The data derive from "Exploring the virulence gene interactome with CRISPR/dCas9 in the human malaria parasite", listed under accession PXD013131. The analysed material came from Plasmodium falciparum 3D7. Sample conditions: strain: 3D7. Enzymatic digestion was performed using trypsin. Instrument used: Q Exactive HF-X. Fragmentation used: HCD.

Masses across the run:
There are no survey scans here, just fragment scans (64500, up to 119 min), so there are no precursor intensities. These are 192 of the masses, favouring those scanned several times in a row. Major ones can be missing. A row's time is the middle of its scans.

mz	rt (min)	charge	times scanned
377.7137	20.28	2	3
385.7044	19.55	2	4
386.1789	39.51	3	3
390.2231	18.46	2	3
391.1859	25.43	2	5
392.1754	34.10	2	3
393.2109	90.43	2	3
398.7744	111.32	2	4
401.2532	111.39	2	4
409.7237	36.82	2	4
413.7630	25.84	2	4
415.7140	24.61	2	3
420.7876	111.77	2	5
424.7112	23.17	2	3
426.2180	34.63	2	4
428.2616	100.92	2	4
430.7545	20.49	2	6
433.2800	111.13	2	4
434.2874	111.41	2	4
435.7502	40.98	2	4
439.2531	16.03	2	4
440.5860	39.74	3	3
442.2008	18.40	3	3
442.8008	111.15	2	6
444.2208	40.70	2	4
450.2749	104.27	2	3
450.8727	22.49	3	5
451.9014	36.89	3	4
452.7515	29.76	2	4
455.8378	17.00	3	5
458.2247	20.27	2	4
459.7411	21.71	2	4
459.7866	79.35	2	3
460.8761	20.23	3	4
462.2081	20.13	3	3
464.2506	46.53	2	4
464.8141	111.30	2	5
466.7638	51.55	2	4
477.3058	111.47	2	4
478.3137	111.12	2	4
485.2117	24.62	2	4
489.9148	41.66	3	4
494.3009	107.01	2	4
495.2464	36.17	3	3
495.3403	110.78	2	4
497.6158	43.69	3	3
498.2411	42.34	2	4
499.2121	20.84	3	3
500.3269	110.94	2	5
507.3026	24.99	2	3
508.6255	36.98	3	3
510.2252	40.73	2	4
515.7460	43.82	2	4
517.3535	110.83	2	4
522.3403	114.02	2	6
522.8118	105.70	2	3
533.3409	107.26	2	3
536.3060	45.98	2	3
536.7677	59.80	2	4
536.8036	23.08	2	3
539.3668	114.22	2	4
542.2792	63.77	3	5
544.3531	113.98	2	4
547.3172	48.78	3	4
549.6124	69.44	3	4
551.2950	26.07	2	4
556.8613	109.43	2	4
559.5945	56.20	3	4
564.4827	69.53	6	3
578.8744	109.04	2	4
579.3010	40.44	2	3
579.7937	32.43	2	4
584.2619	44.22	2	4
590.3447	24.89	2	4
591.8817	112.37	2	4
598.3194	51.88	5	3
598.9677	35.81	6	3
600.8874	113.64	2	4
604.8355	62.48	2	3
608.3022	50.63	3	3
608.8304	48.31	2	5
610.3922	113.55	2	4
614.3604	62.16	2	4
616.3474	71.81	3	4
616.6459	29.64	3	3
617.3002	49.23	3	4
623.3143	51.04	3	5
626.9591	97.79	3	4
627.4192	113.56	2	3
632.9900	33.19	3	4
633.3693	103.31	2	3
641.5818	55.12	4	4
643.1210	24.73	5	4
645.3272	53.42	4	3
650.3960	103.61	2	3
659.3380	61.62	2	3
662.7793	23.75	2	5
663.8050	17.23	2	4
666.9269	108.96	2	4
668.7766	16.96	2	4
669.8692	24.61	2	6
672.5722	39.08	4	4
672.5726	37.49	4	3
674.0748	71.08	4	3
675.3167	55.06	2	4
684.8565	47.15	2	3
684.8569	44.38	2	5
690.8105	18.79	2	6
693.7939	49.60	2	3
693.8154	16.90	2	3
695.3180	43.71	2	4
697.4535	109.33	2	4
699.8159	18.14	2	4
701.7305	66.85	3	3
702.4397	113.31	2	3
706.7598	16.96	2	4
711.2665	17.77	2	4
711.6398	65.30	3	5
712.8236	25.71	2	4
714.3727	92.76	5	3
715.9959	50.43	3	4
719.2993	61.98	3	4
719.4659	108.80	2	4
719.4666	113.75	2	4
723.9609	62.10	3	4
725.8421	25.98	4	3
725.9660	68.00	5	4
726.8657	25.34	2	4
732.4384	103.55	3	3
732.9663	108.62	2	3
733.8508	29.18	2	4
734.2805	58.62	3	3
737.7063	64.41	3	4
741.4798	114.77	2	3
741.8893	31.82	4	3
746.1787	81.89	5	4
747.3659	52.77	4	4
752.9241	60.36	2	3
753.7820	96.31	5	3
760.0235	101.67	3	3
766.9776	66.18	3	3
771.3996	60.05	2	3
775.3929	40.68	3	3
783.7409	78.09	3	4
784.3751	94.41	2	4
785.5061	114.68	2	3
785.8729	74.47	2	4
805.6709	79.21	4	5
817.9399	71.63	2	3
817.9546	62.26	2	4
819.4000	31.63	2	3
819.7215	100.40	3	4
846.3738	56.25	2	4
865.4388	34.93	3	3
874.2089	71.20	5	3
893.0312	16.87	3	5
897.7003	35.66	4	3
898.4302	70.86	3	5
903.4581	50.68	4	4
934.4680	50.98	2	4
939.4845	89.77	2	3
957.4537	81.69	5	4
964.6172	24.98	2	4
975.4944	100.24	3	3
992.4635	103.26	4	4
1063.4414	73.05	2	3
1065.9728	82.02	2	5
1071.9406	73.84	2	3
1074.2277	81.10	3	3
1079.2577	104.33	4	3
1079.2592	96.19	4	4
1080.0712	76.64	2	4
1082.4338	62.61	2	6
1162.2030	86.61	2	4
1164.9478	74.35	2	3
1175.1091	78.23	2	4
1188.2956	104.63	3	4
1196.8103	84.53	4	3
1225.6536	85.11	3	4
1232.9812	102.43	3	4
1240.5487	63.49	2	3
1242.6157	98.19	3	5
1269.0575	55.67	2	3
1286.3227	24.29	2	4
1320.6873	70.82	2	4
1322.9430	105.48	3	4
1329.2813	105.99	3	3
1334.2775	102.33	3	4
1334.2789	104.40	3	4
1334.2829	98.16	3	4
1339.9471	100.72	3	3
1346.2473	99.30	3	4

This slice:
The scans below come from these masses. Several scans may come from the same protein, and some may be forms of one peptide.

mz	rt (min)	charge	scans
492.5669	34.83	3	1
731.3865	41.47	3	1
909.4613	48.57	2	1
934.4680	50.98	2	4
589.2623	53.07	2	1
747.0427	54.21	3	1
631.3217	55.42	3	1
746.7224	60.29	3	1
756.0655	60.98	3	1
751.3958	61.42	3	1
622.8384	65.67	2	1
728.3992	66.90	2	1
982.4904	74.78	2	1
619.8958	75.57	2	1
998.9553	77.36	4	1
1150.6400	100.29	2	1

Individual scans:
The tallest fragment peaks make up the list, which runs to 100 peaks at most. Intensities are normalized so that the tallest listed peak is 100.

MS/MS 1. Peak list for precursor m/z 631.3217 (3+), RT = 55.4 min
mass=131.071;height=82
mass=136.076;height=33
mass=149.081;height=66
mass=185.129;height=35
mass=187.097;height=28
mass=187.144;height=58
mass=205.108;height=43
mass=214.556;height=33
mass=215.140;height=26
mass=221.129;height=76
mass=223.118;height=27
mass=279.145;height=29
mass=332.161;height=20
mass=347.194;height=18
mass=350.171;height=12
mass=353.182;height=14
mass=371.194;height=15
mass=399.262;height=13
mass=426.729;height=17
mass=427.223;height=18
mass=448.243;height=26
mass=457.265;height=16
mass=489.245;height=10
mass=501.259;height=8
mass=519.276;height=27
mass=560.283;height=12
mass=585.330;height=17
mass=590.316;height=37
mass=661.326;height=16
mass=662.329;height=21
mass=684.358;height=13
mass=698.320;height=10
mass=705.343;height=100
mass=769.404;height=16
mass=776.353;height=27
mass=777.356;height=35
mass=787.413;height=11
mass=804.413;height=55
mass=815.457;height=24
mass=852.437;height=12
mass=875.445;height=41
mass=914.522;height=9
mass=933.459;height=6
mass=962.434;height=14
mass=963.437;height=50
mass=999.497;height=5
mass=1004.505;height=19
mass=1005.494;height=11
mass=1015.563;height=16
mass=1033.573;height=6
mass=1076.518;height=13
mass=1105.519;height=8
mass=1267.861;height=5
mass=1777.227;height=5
Matches: {"TLK(+56.03)GETTTEAVDAATAEK": "probable"}
Assignments: 347.194 = y3, 448.243 = y4, 519.276 = y5, 590.316 = y6, 705.343 = y7, 804.413 = y8, 875.445 = y9, 1004.505 = y10, 215.140 = b2, 399.262 = b3, 585.330 = b5, 787.413 = b7, 501.259 = y5-H2O, 769.404 = b7-H2O, 999.497 = b9-H2O, 187.144 = a2, 353.182 = internal K(+56.03)GE-H2O, 371.194 = internal K(+56.03)GE

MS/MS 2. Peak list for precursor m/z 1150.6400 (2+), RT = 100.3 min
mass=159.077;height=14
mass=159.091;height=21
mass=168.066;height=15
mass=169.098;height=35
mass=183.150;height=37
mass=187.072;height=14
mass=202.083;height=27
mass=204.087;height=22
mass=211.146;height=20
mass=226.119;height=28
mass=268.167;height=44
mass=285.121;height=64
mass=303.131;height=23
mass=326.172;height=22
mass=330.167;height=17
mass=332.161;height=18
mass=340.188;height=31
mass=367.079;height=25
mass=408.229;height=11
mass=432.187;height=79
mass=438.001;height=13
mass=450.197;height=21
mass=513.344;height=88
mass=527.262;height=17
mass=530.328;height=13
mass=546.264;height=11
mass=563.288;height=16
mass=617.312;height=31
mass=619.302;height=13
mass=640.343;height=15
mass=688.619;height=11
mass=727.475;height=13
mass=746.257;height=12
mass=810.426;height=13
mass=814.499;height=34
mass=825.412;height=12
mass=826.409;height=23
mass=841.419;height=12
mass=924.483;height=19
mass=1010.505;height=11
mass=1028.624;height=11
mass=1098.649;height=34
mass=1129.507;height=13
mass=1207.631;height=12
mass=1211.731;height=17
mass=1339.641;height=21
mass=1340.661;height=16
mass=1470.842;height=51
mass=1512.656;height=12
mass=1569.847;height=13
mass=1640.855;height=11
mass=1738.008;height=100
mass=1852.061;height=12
Matches: {"NSTFLPAVMQIANVSTLPGIVK": "probable"}
Assignments: 513.344 = y5, 727.475 = y7, 814.499 = y8, 1098.649 = y11, 1211.731 = y12, 1470.842 = y14, 1738.008 = y17, 202.083 = b2, 303.131 = b3, 450.197 = b4, 563.288 = b5, 285.121 = b3-H2O, 432.187 = b4-H2O, 546.264 = b5-NH3, 169.098 = internal PA, 183.150 = internal LP-CO, 211.146 = internal LP, 268.167 = internal PAV

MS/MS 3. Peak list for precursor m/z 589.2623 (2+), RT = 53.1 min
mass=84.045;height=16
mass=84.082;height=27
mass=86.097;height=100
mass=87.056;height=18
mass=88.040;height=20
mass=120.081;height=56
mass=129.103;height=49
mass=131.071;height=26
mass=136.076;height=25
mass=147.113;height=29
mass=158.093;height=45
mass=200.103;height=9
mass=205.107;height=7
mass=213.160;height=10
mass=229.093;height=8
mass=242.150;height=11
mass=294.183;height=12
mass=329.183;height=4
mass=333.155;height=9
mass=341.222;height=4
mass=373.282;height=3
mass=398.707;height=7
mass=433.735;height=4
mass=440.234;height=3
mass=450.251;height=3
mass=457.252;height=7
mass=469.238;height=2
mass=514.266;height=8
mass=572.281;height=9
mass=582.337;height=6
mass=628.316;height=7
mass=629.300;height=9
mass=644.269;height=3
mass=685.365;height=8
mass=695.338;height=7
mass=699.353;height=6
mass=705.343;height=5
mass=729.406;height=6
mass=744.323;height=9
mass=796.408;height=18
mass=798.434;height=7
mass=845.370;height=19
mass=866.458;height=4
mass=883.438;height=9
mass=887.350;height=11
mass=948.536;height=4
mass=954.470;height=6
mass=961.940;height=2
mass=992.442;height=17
Matches: {"NAFTDDGYFK": "secure"}
Assignments: 147.113 = y1, 294.183 = y2, 457.252 = y3, 514.266 = y4, 629.300 = y5, 744.323 = y6, 845.370 = y7, 992.442 = y8, 333.155 = b3, 129.103 = y1-H2O, 87.056 = a1, 158.093 = a2, 84.082 = imm(K-NH3), 88.040 = imm(D), 120.081 = imm(F), 136.076 = imm(Y)

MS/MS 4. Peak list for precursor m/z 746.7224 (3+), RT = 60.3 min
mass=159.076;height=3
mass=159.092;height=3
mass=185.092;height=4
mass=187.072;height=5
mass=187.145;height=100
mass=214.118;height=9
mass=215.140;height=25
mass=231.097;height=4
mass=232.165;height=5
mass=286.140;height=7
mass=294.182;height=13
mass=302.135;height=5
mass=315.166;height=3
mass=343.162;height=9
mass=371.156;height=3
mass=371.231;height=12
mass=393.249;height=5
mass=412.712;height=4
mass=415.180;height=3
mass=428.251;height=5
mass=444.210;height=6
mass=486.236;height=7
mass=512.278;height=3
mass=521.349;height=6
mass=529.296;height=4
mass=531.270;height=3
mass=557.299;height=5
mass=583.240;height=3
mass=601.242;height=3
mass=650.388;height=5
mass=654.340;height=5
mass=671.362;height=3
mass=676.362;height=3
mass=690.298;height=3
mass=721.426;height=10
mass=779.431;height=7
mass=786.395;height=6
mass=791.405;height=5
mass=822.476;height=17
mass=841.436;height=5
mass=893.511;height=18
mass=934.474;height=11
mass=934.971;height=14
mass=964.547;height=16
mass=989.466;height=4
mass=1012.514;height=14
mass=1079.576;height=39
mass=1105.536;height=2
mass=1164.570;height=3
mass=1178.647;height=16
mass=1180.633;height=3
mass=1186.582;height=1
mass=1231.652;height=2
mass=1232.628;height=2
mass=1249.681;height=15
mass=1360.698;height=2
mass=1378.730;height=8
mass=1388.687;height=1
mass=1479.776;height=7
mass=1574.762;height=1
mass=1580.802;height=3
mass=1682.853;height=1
Matches: {"TLK(+27.99)GETTTEAVDAATAEKVFK": "probable"}
Assignments: 294.182 = y2, 393.249 = y3, 521.349 = y4, 650.388 = y5, 721.426 = y6, 822.476 = y7, 893.511 = y8, 964.547 = y9, 1079.576 = y10, 1178.647 = y11, 1249.681 = y12, 1378.730 = y13, 1479.776 = y14, 1580.802 = y15, 841.436 = y16 2+, 934.474 = y18 2+, 1012.514 = y19 2+, 215.140 = b2, 371.231 = b3, 428.251 = b4, 557.299 = b5, 1360.698 = y13-H2O, 486.236 = b9-H2O 2+, 187.145 = a2, 529.296 = a5, 159.076 = internal GE-CO, 187.072 = internal GE, 214.118 = internal K(+27.99)G, 231.097 = internal ET, 286.140 = internal AVD, 302.135 = internal TEA, 315.166 = internal AATA, 343.162 = internal K(+27.99)GE, 415.180 = internal EAVD, 444.210 = internal K(+27.99)GET, 934.971 = y18 2+ 13C

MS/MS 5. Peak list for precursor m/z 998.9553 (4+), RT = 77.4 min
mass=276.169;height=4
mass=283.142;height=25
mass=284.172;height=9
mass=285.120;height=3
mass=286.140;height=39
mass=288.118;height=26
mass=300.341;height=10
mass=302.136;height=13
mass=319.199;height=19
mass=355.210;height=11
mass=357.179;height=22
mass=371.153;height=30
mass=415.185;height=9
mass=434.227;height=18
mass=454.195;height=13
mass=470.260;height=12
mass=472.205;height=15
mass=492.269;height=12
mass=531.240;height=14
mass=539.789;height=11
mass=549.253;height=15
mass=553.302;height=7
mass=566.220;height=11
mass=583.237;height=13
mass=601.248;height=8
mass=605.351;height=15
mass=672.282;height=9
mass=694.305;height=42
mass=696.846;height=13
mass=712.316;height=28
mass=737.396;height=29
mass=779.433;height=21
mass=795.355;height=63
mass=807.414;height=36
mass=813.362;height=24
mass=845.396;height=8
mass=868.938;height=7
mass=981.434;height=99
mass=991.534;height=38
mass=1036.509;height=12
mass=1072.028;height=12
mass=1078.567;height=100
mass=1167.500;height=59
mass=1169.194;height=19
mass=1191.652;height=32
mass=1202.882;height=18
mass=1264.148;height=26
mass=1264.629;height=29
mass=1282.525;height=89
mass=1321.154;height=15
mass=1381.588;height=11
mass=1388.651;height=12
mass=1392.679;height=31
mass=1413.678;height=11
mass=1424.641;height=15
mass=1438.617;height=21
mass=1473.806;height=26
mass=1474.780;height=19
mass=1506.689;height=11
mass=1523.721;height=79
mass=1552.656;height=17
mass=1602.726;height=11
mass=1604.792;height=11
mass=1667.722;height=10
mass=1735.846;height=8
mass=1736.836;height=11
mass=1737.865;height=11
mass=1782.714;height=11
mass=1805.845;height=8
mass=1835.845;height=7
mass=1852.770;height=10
Matches: unknown

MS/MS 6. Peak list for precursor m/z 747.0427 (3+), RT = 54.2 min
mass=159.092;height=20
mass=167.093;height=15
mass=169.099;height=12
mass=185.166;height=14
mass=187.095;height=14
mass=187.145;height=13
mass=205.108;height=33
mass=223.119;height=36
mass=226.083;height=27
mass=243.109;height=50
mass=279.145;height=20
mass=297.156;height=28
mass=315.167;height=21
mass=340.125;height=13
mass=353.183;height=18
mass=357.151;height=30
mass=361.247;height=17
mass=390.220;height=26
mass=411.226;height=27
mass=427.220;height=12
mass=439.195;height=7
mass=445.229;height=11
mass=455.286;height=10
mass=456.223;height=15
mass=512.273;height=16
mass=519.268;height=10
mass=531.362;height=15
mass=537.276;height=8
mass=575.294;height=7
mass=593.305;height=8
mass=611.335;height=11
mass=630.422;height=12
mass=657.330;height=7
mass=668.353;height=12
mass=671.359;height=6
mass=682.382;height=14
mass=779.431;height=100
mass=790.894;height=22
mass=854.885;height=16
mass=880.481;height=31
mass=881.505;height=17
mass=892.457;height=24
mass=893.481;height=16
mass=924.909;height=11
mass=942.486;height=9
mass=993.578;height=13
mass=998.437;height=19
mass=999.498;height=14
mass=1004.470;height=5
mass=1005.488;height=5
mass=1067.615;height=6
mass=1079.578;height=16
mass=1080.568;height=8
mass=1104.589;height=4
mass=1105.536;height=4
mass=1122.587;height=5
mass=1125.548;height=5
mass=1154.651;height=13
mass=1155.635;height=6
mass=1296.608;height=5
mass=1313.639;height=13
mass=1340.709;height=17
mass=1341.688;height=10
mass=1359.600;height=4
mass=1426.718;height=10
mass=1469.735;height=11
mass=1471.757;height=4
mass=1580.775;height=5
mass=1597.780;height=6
Matches: {"NQNVSVQEGESWNHVGITIK": "secure"}
Assignments: 361.247 = y3, 531.362 = y5, 630.422 = y6, 881.505 = y8, 1067.615 = y9, 1154.651 = y10, 1340.709 = y12, 1469.735 = y13, 1597.780 = y14, 892.457 = y16 2+, 243.109 = b2, 357.151 = b3, 456.223 = b4, 854.885 = b15 2+, 1580.775 = y14-NH3, 790.894 = y14-NH3 2+, 226.083 = b2-NH3, 340.125 = b3-NH3, 439.195 = b4-NH3, 297.156 = internal SVQ-H2O, 315.167 = internal SVQ, 159.092 = imm(W)

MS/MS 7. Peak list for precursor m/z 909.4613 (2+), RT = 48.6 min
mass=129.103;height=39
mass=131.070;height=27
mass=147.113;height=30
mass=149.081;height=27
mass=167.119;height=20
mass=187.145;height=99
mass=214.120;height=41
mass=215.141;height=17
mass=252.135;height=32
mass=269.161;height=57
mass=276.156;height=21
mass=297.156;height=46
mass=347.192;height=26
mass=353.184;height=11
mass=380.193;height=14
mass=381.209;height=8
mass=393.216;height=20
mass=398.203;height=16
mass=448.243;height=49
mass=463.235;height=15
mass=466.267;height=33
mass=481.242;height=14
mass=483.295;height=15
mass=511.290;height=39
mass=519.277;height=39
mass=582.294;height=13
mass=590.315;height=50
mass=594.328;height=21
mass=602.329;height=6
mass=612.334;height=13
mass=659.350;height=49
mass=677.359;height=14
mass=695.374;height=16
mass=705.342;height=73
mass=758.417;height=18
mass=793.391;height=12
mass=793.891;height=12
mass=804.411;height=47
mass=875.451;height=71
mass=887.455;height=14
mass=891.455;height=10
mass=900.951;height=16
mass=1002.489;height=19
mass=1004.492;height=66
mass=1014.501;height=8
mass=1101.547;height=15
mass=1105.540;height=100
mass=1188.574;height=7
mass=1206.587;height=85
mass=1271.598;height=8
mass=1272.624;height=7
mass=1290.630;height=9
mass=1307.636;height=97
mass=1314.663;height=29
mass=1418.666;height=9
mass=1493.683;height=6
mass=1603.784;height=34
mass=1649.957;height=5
Against scan 1, this peptide measures about 74.04 Da lighter. Recurring here: that scan's y3, y4, y5, y6, y7, y8, y9 and y10. Moved by the same mass: scan 1's b5 to 511.290.
Matches: {"TLKGE(-18.01)TTTEAVDAATAEK": "favoured"}
Assignments: 147.113 = y1, 276.156 = y2, 347.192 = y3, 448.243 = y4, 519.277 = y5, 590.315 = y6, 705.342 = y7, 804.411 = y8, 875.451 = y9, 1004.492 = y10, 1105.540 = y11, 1206.587 = y12, 1307.636 = y13, 1418.666 = y14, 1603.784 = y16, 215.141 = b2, 511.290 = b5, 612.334 = b6, 129.103 = y1-H2O, 1188.574 = y12-H2O, 793.391 = y16-H2O 2+, 594.328 = b6-H2O, 695.374 = b7-H2O, 463.235 = b9-H2O 2+, 187.145 = a2, 483.295 = a5, 900.951 = precursor-NH3 2+, 297.156 = internal KGE(-18.01), 398.203 = internal KGE(-18.01)T, 793.891 = y16-H2O 2+ 13C

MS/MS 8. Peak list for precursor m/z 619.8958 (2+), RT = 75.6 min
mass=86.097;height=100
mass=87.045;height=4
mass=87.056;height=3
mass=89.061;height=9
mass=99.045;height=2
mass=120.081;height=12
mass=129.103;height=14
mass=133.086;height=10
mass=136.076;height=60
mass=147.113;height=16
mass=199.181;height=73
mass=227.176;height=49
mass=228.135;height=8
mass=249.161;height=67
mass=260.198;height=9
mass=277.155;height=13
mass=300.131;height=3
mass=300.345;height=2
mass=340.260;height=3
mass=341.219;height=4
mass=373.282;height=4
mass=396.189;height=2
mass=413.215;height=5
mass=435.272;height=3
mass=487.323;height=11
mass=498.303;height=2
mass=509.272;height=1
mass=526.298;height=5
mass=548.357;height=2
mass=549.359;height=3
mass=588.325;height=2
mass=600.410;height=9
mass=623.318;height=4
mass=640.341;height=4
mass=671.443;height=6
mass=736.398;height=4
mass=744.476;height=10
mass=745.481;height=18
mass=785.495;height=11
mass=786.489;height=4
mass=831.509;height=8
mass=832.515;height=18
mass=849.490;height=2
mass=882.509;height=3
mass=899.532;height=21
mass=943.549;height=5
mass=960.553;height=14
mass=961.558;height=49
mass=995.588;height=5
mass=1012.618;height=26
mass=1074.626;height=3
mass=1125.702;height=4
Matches: {"ILLNNAINLLK": "secure"}
Assignments: 147.113 = y1, 260.198 = y2, 373.282 = y3, 487.323 = y4, 600.410 = y5, 671.443 = y6, 785.495 = y7, 899.532 = y8, 1012.618 = y9, 1125.702 = y10, 227.176 = b2, 340.260 = b3, 129.103 = y1-H2O, 882.509 = y8-NH3, 995.588 = y9-NH3, 498.303 = y9-NH3 2+, 849.490 = b8-NH3, 199.181 = a2, 228.135 = internal LN, 300.131 = internal NNA, 341.219 = internal LLN, 413.215 = internal LNNA, 86.097 = imm(L/I), 87.056 = imm(N)

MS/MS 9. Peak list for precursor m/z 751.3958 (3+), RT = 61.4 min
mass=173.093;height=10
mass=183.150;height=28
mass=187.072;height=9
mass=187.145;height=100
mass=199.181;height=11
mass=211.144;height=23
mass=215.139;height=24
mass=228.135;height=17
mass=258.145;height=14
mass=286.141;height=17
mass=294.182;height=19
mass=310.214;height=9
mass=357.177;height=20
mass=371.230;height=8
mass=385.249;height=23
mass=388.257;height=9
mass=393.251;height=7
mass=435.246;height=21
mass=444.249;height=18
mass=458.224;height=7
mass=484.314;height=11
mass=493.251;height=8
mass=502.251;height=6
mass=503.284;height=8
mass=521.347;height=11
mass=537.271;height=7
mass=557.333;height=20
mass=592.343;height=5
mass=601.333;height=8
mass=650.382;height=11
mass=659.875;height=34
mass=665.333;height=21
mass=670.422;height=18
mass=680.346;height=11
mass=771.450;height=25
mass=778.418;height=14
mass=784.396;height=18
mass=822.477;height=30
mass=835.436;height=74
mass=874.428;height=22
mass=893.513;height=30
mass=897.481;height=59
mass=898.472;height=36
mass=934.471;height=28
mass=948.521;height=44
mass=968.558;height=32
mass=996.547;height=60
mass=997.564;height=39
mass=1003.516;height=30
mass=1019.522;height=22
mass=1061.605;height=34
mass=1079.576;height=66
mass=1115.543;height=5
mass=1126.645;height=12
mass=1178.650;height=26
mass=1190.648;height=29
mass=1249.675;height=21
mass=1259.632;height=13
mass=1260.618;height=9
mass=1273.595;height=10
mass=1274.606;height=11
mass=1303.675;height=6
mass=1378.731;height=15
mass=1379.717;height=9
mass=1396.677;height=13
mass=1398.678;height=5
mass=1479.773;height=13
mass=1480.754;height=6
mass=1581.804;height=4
Relative to scan 4, this peptide measures about 14.02 Da heavier. Shared peaks include scan 4's y7, y8, y10, y11, y12, y13, y14 and y18 2+. Moved by the same mass, divided by the ion's charge: that scan's b3 to 385.249, y19 2+ to 1019.522.
Matches: {"TLK(+42.01)GETTTEAVDAATAEKVFK": "probable"}
Assignments: 294.182 = y2, 393.251 = y3, 521.347 = y4, 650.382 = y5, 822.477 = y7, 893.513 = y8, 1079.576 = y10, 1178.650 = y11, 1249.675 = y12, 1378.731 = y13, 1479.773 = y14, 934.471 = y18 2+, 1019.522 = y19 2+, 215.139 = b2, 385.249 = b3, 502.251 = b9 2+, 680.346 = b13 2+, 493.251 = b9-H2O 2+, 187.145 = a2, 286.141 = internal AVD, 357.177 = internal K(+42.01)GE, 458.224 = internal K(+42.01)GET

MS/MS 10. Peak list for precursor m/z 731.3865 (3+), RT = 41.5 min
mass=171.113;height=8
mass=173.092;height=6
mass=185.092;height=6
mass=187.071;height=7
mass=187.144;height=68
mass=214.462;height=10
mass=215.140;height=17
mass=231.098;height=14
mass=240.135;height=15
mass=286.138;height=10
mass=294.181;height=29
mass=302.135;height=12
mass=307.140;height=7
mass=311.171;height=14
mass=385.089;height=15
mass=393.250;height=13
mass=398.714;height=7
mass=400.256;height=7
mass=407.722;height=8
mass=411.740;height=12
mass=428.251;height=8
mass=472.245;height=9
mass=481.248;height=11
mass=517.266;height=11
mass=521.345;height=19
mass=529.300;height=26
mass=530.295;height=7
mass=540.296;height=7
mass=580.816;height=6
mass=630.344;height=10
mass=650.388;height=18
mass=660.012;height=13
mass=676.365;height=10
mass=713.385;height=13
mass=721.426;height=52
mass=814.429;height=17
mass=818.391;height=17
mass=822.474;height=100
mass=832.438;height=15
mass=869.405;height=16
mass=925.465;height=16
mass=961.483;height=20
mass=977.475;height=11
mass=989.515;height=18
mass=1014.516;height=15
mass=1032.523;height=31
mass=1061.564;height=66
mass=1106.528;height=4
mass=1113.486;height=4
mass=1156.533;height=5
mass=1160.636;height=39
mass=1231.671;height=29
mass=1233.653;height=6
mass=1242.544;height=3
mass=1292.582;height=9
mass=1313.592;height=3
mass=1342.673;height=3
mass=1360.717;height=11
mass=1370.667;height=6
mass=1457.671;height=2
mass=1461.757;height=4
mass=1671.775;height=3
Against scan 4, the neutral mass is about 46.01 Da lighter. Shared peaks include that scan's b2, y2, y3, y4, y5, y6 and y7. Moved by the same mass, divided by the ion's charge: scan 4's y19 2+ to 989.515.
Matches: {"TLKGETTTEAVD(-18.01)AATAEKVFK": "probable"}
Assignments: 294.181 = y2, 393.250 = y3, 521.345 = y4, 650.388 = y5, 721.426 = y6, 822.474 = y7, 411.740 = y7 2+, 1061.564 = y10, 1160.636 = y11, 580.816 = y11 2+, 1231.671 = y12, 1360.717 = y13, 1461.757 = y14, 925.465 = y18 2+, 989.515 = y19 2+, 660.012 = y19 3+, 215.140 = b2, 400.256 = b4, 529.300 = b5, 630.344 = b6, 832.438 = b8, 961.483 = b9, 481.248 = b9 2+, 1032.523 = b10, 713.385 = b7-H2O, 814.429 = b8-H2O, 407.722 = b8-H2O 2+, 472.245 = b9-H2O 2+, 1014.516 = b10-H2O, 187.144 = a2, 171.113 = internal AV, 173.092 = internal AT, 187.071 = internal GE, 231.098 = internal ET, 302.135 = internal TEA, 428.251 = internal LKGE

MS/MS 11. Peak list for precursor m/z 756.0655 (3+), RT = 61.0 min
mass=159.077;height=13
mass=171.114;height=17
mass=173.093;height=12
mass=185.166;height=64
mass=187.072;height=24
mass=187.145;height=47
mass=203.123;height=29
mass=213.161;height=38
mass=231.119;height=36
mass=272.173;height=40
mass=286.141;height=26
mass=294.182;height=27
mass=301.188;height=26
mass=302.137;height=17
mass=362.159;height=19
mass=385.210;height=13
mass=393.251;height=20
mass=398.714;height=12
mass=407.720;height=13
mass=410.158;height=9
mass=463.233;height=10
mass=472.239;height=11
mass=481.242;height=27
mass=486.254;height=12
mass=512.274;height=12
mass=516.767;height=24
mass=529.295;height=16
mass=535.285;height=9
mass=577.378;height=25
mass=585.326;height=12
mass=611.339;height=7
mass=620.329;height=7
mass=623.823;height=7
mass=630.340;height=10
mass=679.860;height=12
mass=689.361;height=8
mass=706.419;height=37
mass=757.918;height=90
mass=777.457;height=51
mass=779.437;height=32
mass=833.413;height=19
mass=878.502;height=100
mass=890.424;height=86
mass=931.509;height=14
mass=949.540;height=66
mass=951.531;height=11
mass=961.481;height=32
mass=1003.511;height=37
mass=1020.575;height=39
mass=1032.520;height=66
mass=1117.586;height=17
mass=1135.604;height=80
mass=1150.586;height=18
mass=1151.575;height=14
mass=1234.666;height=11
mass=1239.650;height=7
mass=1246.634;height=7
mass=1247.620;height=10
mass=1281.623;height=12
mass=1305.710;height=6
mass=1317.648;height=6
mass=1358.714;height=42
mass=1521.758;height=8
Relative to scan 10, this peptide measures about 74.04 Da heavier. Shared peaks include that scan's b5, b6, b9, b9 2+, b10, y2 and y3. Shifted by that mass: scan 10's y10 to 1135.604, y11 to 1234.666, y12 to 1305.710.
Matches: {"TLKGETTTEAVDAATAEK(+56.03)VFK": "probable"}
Assignments: 294.182 = y2, 393.251 = y3, 577.378 = y4, 706.419 = y5, 777.457 = y6, 878.502 = y7, 949.540 = y8, 1020.575 = y9, 1135.604 = y10, 1234.666 = y11, 1305.710 = y12, 529.295 = b5, 630.340 = b6, 961.481 = b9, 481.242 = b9 2+, 1032.520 = b10, 516.767 = b10 2+, 1246.634 = b12, 623.823 = b12 2+, 1317.648 = b13, 931.509 = y8-H2O, 1117.586 = y10-H2O, 512.274 = b5-NH3, 407.720 = b8-H2O 2+, 472.239 = b9-H2O 2+, 187.145 = a2, 159.077 = internal GE-CO, 171.114 = internal AV, 173.093 = internal AT, 187.072 = internal GE, 286.141 = internal AVD, 302.137 = internal TEA, 385.210 = internal AEK(+56.03), 486.254 = internal TAEK(+56.03)

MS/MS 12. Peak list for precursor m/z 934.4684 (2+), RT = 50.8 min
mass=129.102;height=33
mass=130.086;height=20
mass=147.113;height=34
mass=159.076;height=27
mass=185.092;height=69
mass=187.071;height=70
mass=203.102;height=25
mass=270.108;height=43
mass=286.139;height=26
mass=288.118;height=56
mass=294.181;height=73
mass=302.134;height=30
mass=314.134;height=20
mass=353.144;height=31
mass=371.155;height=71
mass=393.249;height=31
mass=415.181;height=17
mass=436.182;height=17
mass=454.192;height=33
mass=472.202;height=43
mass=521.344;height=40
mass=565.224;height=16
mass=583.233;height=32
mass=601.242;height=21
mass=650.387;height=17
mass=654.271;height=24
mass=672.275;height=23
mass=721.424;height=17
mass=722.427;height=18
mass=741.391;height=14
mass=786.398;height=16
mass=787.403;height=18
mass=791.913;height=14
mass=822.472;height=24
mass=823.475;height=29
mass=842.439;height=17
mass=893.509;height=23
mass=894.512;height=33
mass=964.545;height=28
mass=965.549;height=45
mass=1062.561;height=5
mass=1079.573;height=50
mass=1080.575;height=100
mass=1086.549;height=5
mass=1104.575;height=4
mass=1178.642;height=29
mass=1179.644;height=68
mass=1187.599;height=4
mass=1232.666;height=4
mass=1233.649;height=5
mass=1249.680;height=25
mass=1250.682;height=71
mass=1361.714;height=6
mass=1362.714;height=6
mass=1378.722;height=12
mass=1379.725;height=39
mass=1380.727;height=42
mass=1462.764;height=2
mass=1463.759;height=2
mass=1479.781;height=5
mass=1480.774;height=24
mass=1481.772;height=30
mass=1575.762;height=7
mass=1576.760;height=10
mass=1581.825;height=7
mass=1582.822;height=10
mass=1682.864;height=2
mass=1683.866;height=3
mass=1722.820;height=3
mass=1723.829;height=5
Against scan 10, the neutral mass is about 324.22 Da lighter. The peaks in common include scan 10's y2, y3, y4, y5, y6 and y7.
Matches: {"GETTTEAVDAATAEKVFK": "secure"}
Assignments: 147.113 = y1, 294.181 = y2, 393.249 = y3, 521.344 = y4, 650.387 = y5, 721.424 = y6, 822.472 = y7, 893.509 = y8, 964.545 = y9, 1079.573 = y10, 1178.642 = y11, 1249.680 = y12, 1378.722 = y13, 1479.781 = y14, 187.071 = b2, 288.118 = b3, 129.102 = y1-H2O, 130.086 = y1-NH3, 270.108 = b3-H2O, 371.155 = b4-H2O, 472.202 = b5-H2O, 601.242 = b6-H2O, 159.076 = a2, 185.092 = internal TT-H2O, 203.102 = internal TT, 286.139 = internal AVD, 302.134 = internal TEA, 415.181 = internal EAVD

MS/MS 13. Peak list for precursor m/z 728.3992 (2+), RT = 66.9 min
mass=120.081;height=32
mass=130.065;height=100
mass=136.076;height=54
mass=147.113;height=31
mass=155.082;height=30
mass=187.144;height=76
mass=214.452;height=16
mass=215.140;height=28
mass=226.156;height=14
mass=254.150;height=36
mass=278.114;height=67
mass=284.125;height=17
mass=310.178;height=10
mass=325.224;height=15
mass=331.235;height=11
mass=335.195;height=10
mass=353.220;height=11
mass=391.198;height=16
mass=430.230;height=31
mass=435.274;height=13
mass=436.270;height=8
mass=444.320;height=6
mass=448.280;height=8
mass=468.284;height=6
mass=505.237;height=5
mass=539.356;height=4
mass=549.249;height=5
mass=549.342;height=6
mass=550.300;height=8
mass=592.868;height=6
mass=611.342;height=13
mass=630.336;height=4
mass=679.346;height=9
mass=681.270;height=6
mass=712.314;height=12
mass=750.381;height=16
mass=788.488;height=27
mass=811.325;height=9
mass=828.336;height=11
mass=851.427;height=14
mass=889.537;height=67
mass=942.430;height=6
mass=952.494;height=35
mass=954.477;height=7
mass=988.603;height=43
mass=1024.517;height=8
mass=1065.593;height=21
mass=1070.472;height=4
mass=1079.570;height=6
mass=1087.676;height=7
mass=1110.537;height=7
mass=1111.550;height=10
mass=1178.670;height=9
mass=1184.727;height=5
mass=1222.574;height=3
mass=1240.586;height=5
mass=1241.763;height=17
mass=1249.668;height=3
Matches: {"YNIINNIYLTSK": "secure"}
Assignments: 147.113 = y1, 335.195 = y3, 448.280 = y4, 611.342 = y5, 1065.593 = y9, 1178.670 = y10, 278.114 = b2, 391.198 = b3, 505.237 = internal NNIY, 136.076 = imm(Y)
Apparently also in the isolation window: NNHNNSFLESATTAEDFLR [z=3] - 435.274 = y3, 550.300 = y4, 679.346 = y5, 681.270 = b6, 750.381 = y6, 828.336 = b7, 851.427 = y7, 1070.472 = b9, 1110.537 = y10

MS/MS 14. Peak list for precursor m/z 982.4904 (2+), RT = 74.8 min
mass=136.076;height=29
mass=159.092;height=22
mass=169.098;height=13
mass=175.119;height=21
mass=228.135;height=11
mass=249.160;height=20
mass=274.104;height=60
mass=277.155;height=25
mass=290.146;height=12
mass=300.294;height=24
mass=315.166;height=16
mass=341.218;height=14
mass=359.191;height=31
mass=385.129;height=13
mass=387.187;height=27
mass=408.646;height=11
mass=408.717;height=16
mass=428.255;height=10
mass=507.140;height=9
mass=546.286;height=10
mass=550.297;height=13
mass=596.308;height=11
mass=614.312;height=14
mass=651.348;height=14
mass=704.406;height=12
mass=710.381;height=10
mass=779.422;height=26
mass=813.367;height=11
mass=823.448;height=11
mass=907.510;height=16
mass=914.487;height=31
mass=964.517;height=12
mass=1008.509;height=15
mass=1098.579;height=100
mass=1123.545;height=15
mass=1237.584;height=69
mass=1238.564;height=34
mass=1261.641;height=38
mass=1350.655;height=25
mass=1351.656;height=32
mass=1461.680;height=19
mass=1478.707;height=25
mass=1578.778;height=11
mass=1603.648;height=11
Matches: {"TGDIVQINDNGSVTFLDR": "secure"}
Assignments: 175.119 = y1, 290.146 = y2, 550.297 = y4, 651.348 = y5, 1008.509 = y9, 1123.545 = y10, 1237.584 = y11, 1350.655 = y12, 1478.707 = y13, 274.104 = b3, 387.187 = b4, 614.312 = b6, 1461.680 = y13-NH3, 596.308 = b6-H2O, 710.381 = b7-NH3, 359.191 = a4, 341.218 = internal IVQ, 1351.656 = y12 13C

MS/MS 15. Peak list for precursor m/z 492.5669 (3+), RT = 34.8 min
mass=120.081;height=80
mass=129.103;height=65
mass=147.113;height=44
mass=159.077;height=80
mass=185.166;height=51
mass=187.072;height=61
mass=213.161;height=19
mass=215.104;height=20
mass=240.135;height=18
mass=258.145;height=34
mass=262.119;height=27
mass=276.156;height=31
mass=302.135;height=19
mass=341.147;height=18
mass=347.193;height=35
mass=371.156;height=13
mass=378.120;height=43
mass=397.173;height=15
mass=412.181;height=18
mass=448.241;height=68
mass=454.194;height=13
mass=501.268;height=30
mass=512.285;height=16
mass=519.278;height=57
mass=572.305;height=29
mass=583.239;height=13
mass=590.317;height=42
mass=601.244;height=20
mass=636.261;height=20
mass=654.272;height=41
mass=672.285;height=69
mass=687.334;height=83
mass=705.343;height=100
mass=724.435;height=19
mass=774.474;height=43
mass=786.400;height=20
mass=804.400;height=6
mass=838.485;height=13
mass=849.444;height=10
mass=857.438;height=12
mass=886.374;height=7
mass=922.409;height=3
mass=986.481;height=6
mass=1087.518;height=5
Matches: {"GETTT(-18.01)EAVDAATAEK": "uncertain", "GET(-18.01)TTEAVDAATAEK": "outside chance", "GETT(-18.01)TEAVDAATAEK": "outside chance", "GETTTE(-18.01)AVDAATAEK": "outside chance"}
Positional isomers that this scan does not fully resolve.
Assignments for the first candidate: 147.113 = y1, 276.156 = y2, 347.193 = y3, 448.241 = y4, 519.278 = y5, 590.317 = y6, 705.343 = y7, 187.072 = b2, 601.244 = b6, 672.285 = b7, 886.374 = b9, 129.103 = y1-H2O, 258.145 = y2-H2O, 501.268 = y5-H2O, 572.305 = y6-H2O, 687.334 = y7-H2O, 786.400 = y8-H2O, 857.438 = y9-H2O, 986.481 = y10-H2O, 371.156 = b4-H2O, 454.194 = b5-H2O, 583.239 = b6-H2O, 654.272 = b7-H2O, 159.077 = a2, 215.104 = internal VD, 302.135 = internal TAE

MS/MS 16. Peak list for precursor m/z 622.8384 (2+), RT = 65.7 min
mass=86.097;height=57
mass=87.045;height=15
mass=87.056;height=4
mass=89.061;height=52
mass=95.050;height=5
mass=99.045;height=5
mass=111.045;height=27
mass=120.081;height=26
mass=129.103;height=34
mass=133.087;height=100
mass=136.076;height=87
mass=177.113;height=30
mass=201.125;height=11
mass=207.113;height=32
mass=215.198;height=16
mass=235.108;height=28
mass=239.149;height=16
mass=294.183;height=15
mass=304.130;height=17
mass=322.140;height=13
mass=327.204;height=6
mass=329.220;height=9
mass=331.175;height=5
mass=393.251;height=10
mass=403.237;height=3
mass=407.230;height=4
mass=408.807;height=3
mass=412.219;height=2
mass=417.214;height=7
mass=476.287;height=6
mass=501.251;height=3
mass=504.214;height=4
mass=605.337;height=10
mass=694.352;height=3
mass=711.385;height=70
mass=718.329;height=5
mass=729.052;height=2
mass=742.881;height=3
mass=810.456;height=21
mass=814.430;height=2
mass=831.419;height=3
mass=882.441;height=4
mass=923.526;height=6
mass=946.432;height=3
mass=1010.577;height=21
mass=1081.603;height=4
Matches: {"YASIVPLYYR": "secure"}
Assignments: 501.251 = y3, 711.385 = y5, 810.456 = y6, 923.526 = y7, 1010.577 = y8, 1081.603 = y9, 235.108 = b2, 322.140 = b3, 694.352 = y5-NH3, 304.130 = b3-H2O, 417.214 = b4-H2O, 207.113 = a2, 201.125 = internal SI, 86.097 = imm(L/I), 136.076 = imm(Y)

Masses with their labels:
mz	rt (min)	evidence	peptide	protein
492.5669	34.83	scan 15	GETTT(-18.01)EAVDAATAEK (site uncertain)	spg of Streptococcus sp., a contaminant
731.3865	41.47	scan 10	TLKGETTTEAVD(-18.01)AATAEKVFK	spg of Streptococcus sp., a contaminant
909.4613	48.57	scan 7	TLKGE(-18.01)TTTEAVDAATAEK (uncertain)	spg of Streptococcus sp., a contaminant, if the peptide is right
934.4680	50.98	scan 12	GETTTEAVDAATAEKVFK	spg of Streptococcus sp., a contaminant
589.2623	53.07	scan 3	NAFTDDGYFK	Acyl-CoA synthetase (Q8I0X2)
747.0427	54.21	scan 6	NQNVSVQEGESWNHVGITIK	rRNA (Cytosine-C(5))-methyltransferase, putative (Q8II69)
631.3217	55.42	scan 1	TLK(+56.03)GETTTEAVDAATAEK	spg of Streptococcus sp., a contaminant
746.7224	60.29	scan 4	TLK(+27.99)GETTTEAVDAATAEKVFK	spg of Streptococcus sp., a contaminant
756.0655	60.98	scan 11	TLKGETTTEAVDAATAEK(+56.03)VFK	spg of Streptococcus sp., a contaminant
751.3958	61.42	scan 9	TLK(+42.01)GETTTEAVDAATAEKVFK	spg of Streptococcus sp., a contaminant
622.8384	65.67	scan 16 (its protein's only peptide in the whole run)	YASIVPLYYR	Ras-related protein Rab-5A (O96193) (rests on one peptide)
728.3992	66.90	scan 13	YNIINNIYLTSK	Acyl-CoA synthetase (Q8I0X2)
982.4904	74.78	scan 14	TGDIVQINDNGSVTFLDR	Acyl-CoA synthetase (Q8I0X2)
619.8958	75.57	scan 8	ILLNNAINLLK	rRNA (Cytosine-C(5))-methyltransferase, putative (Q8II69)
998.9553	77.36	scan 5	unknown	-
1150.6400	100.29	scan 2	NSTFLPAVMQIANVSTLPGIVK	RTCB

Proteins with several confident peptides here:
- Scans 1, 4, 9, 10, 11, 12 and 15: 4 peptides of Immunoglobulin G-binding protein G (spg, P06654, Streptococcus sp.), a common contaminant. These scans cover residues 237-257 of its 448 residues. Scan 7 may belong here too.
- Scans 3, 13 and 14: 3 peptides of Acyl-CoA synthetase (PF3D7_1253400, Q8I0X2). These scans cover residues 561-588 and 695-706 of its 816 residues.
- Scans 6 and 8: 2 peptides of rRNA (Cytosine-C(5))-methyltransferase, putative (PF3D7_1129400, Q8II69). These scans cover residues 250-269 and 413-423 of its 634 residues.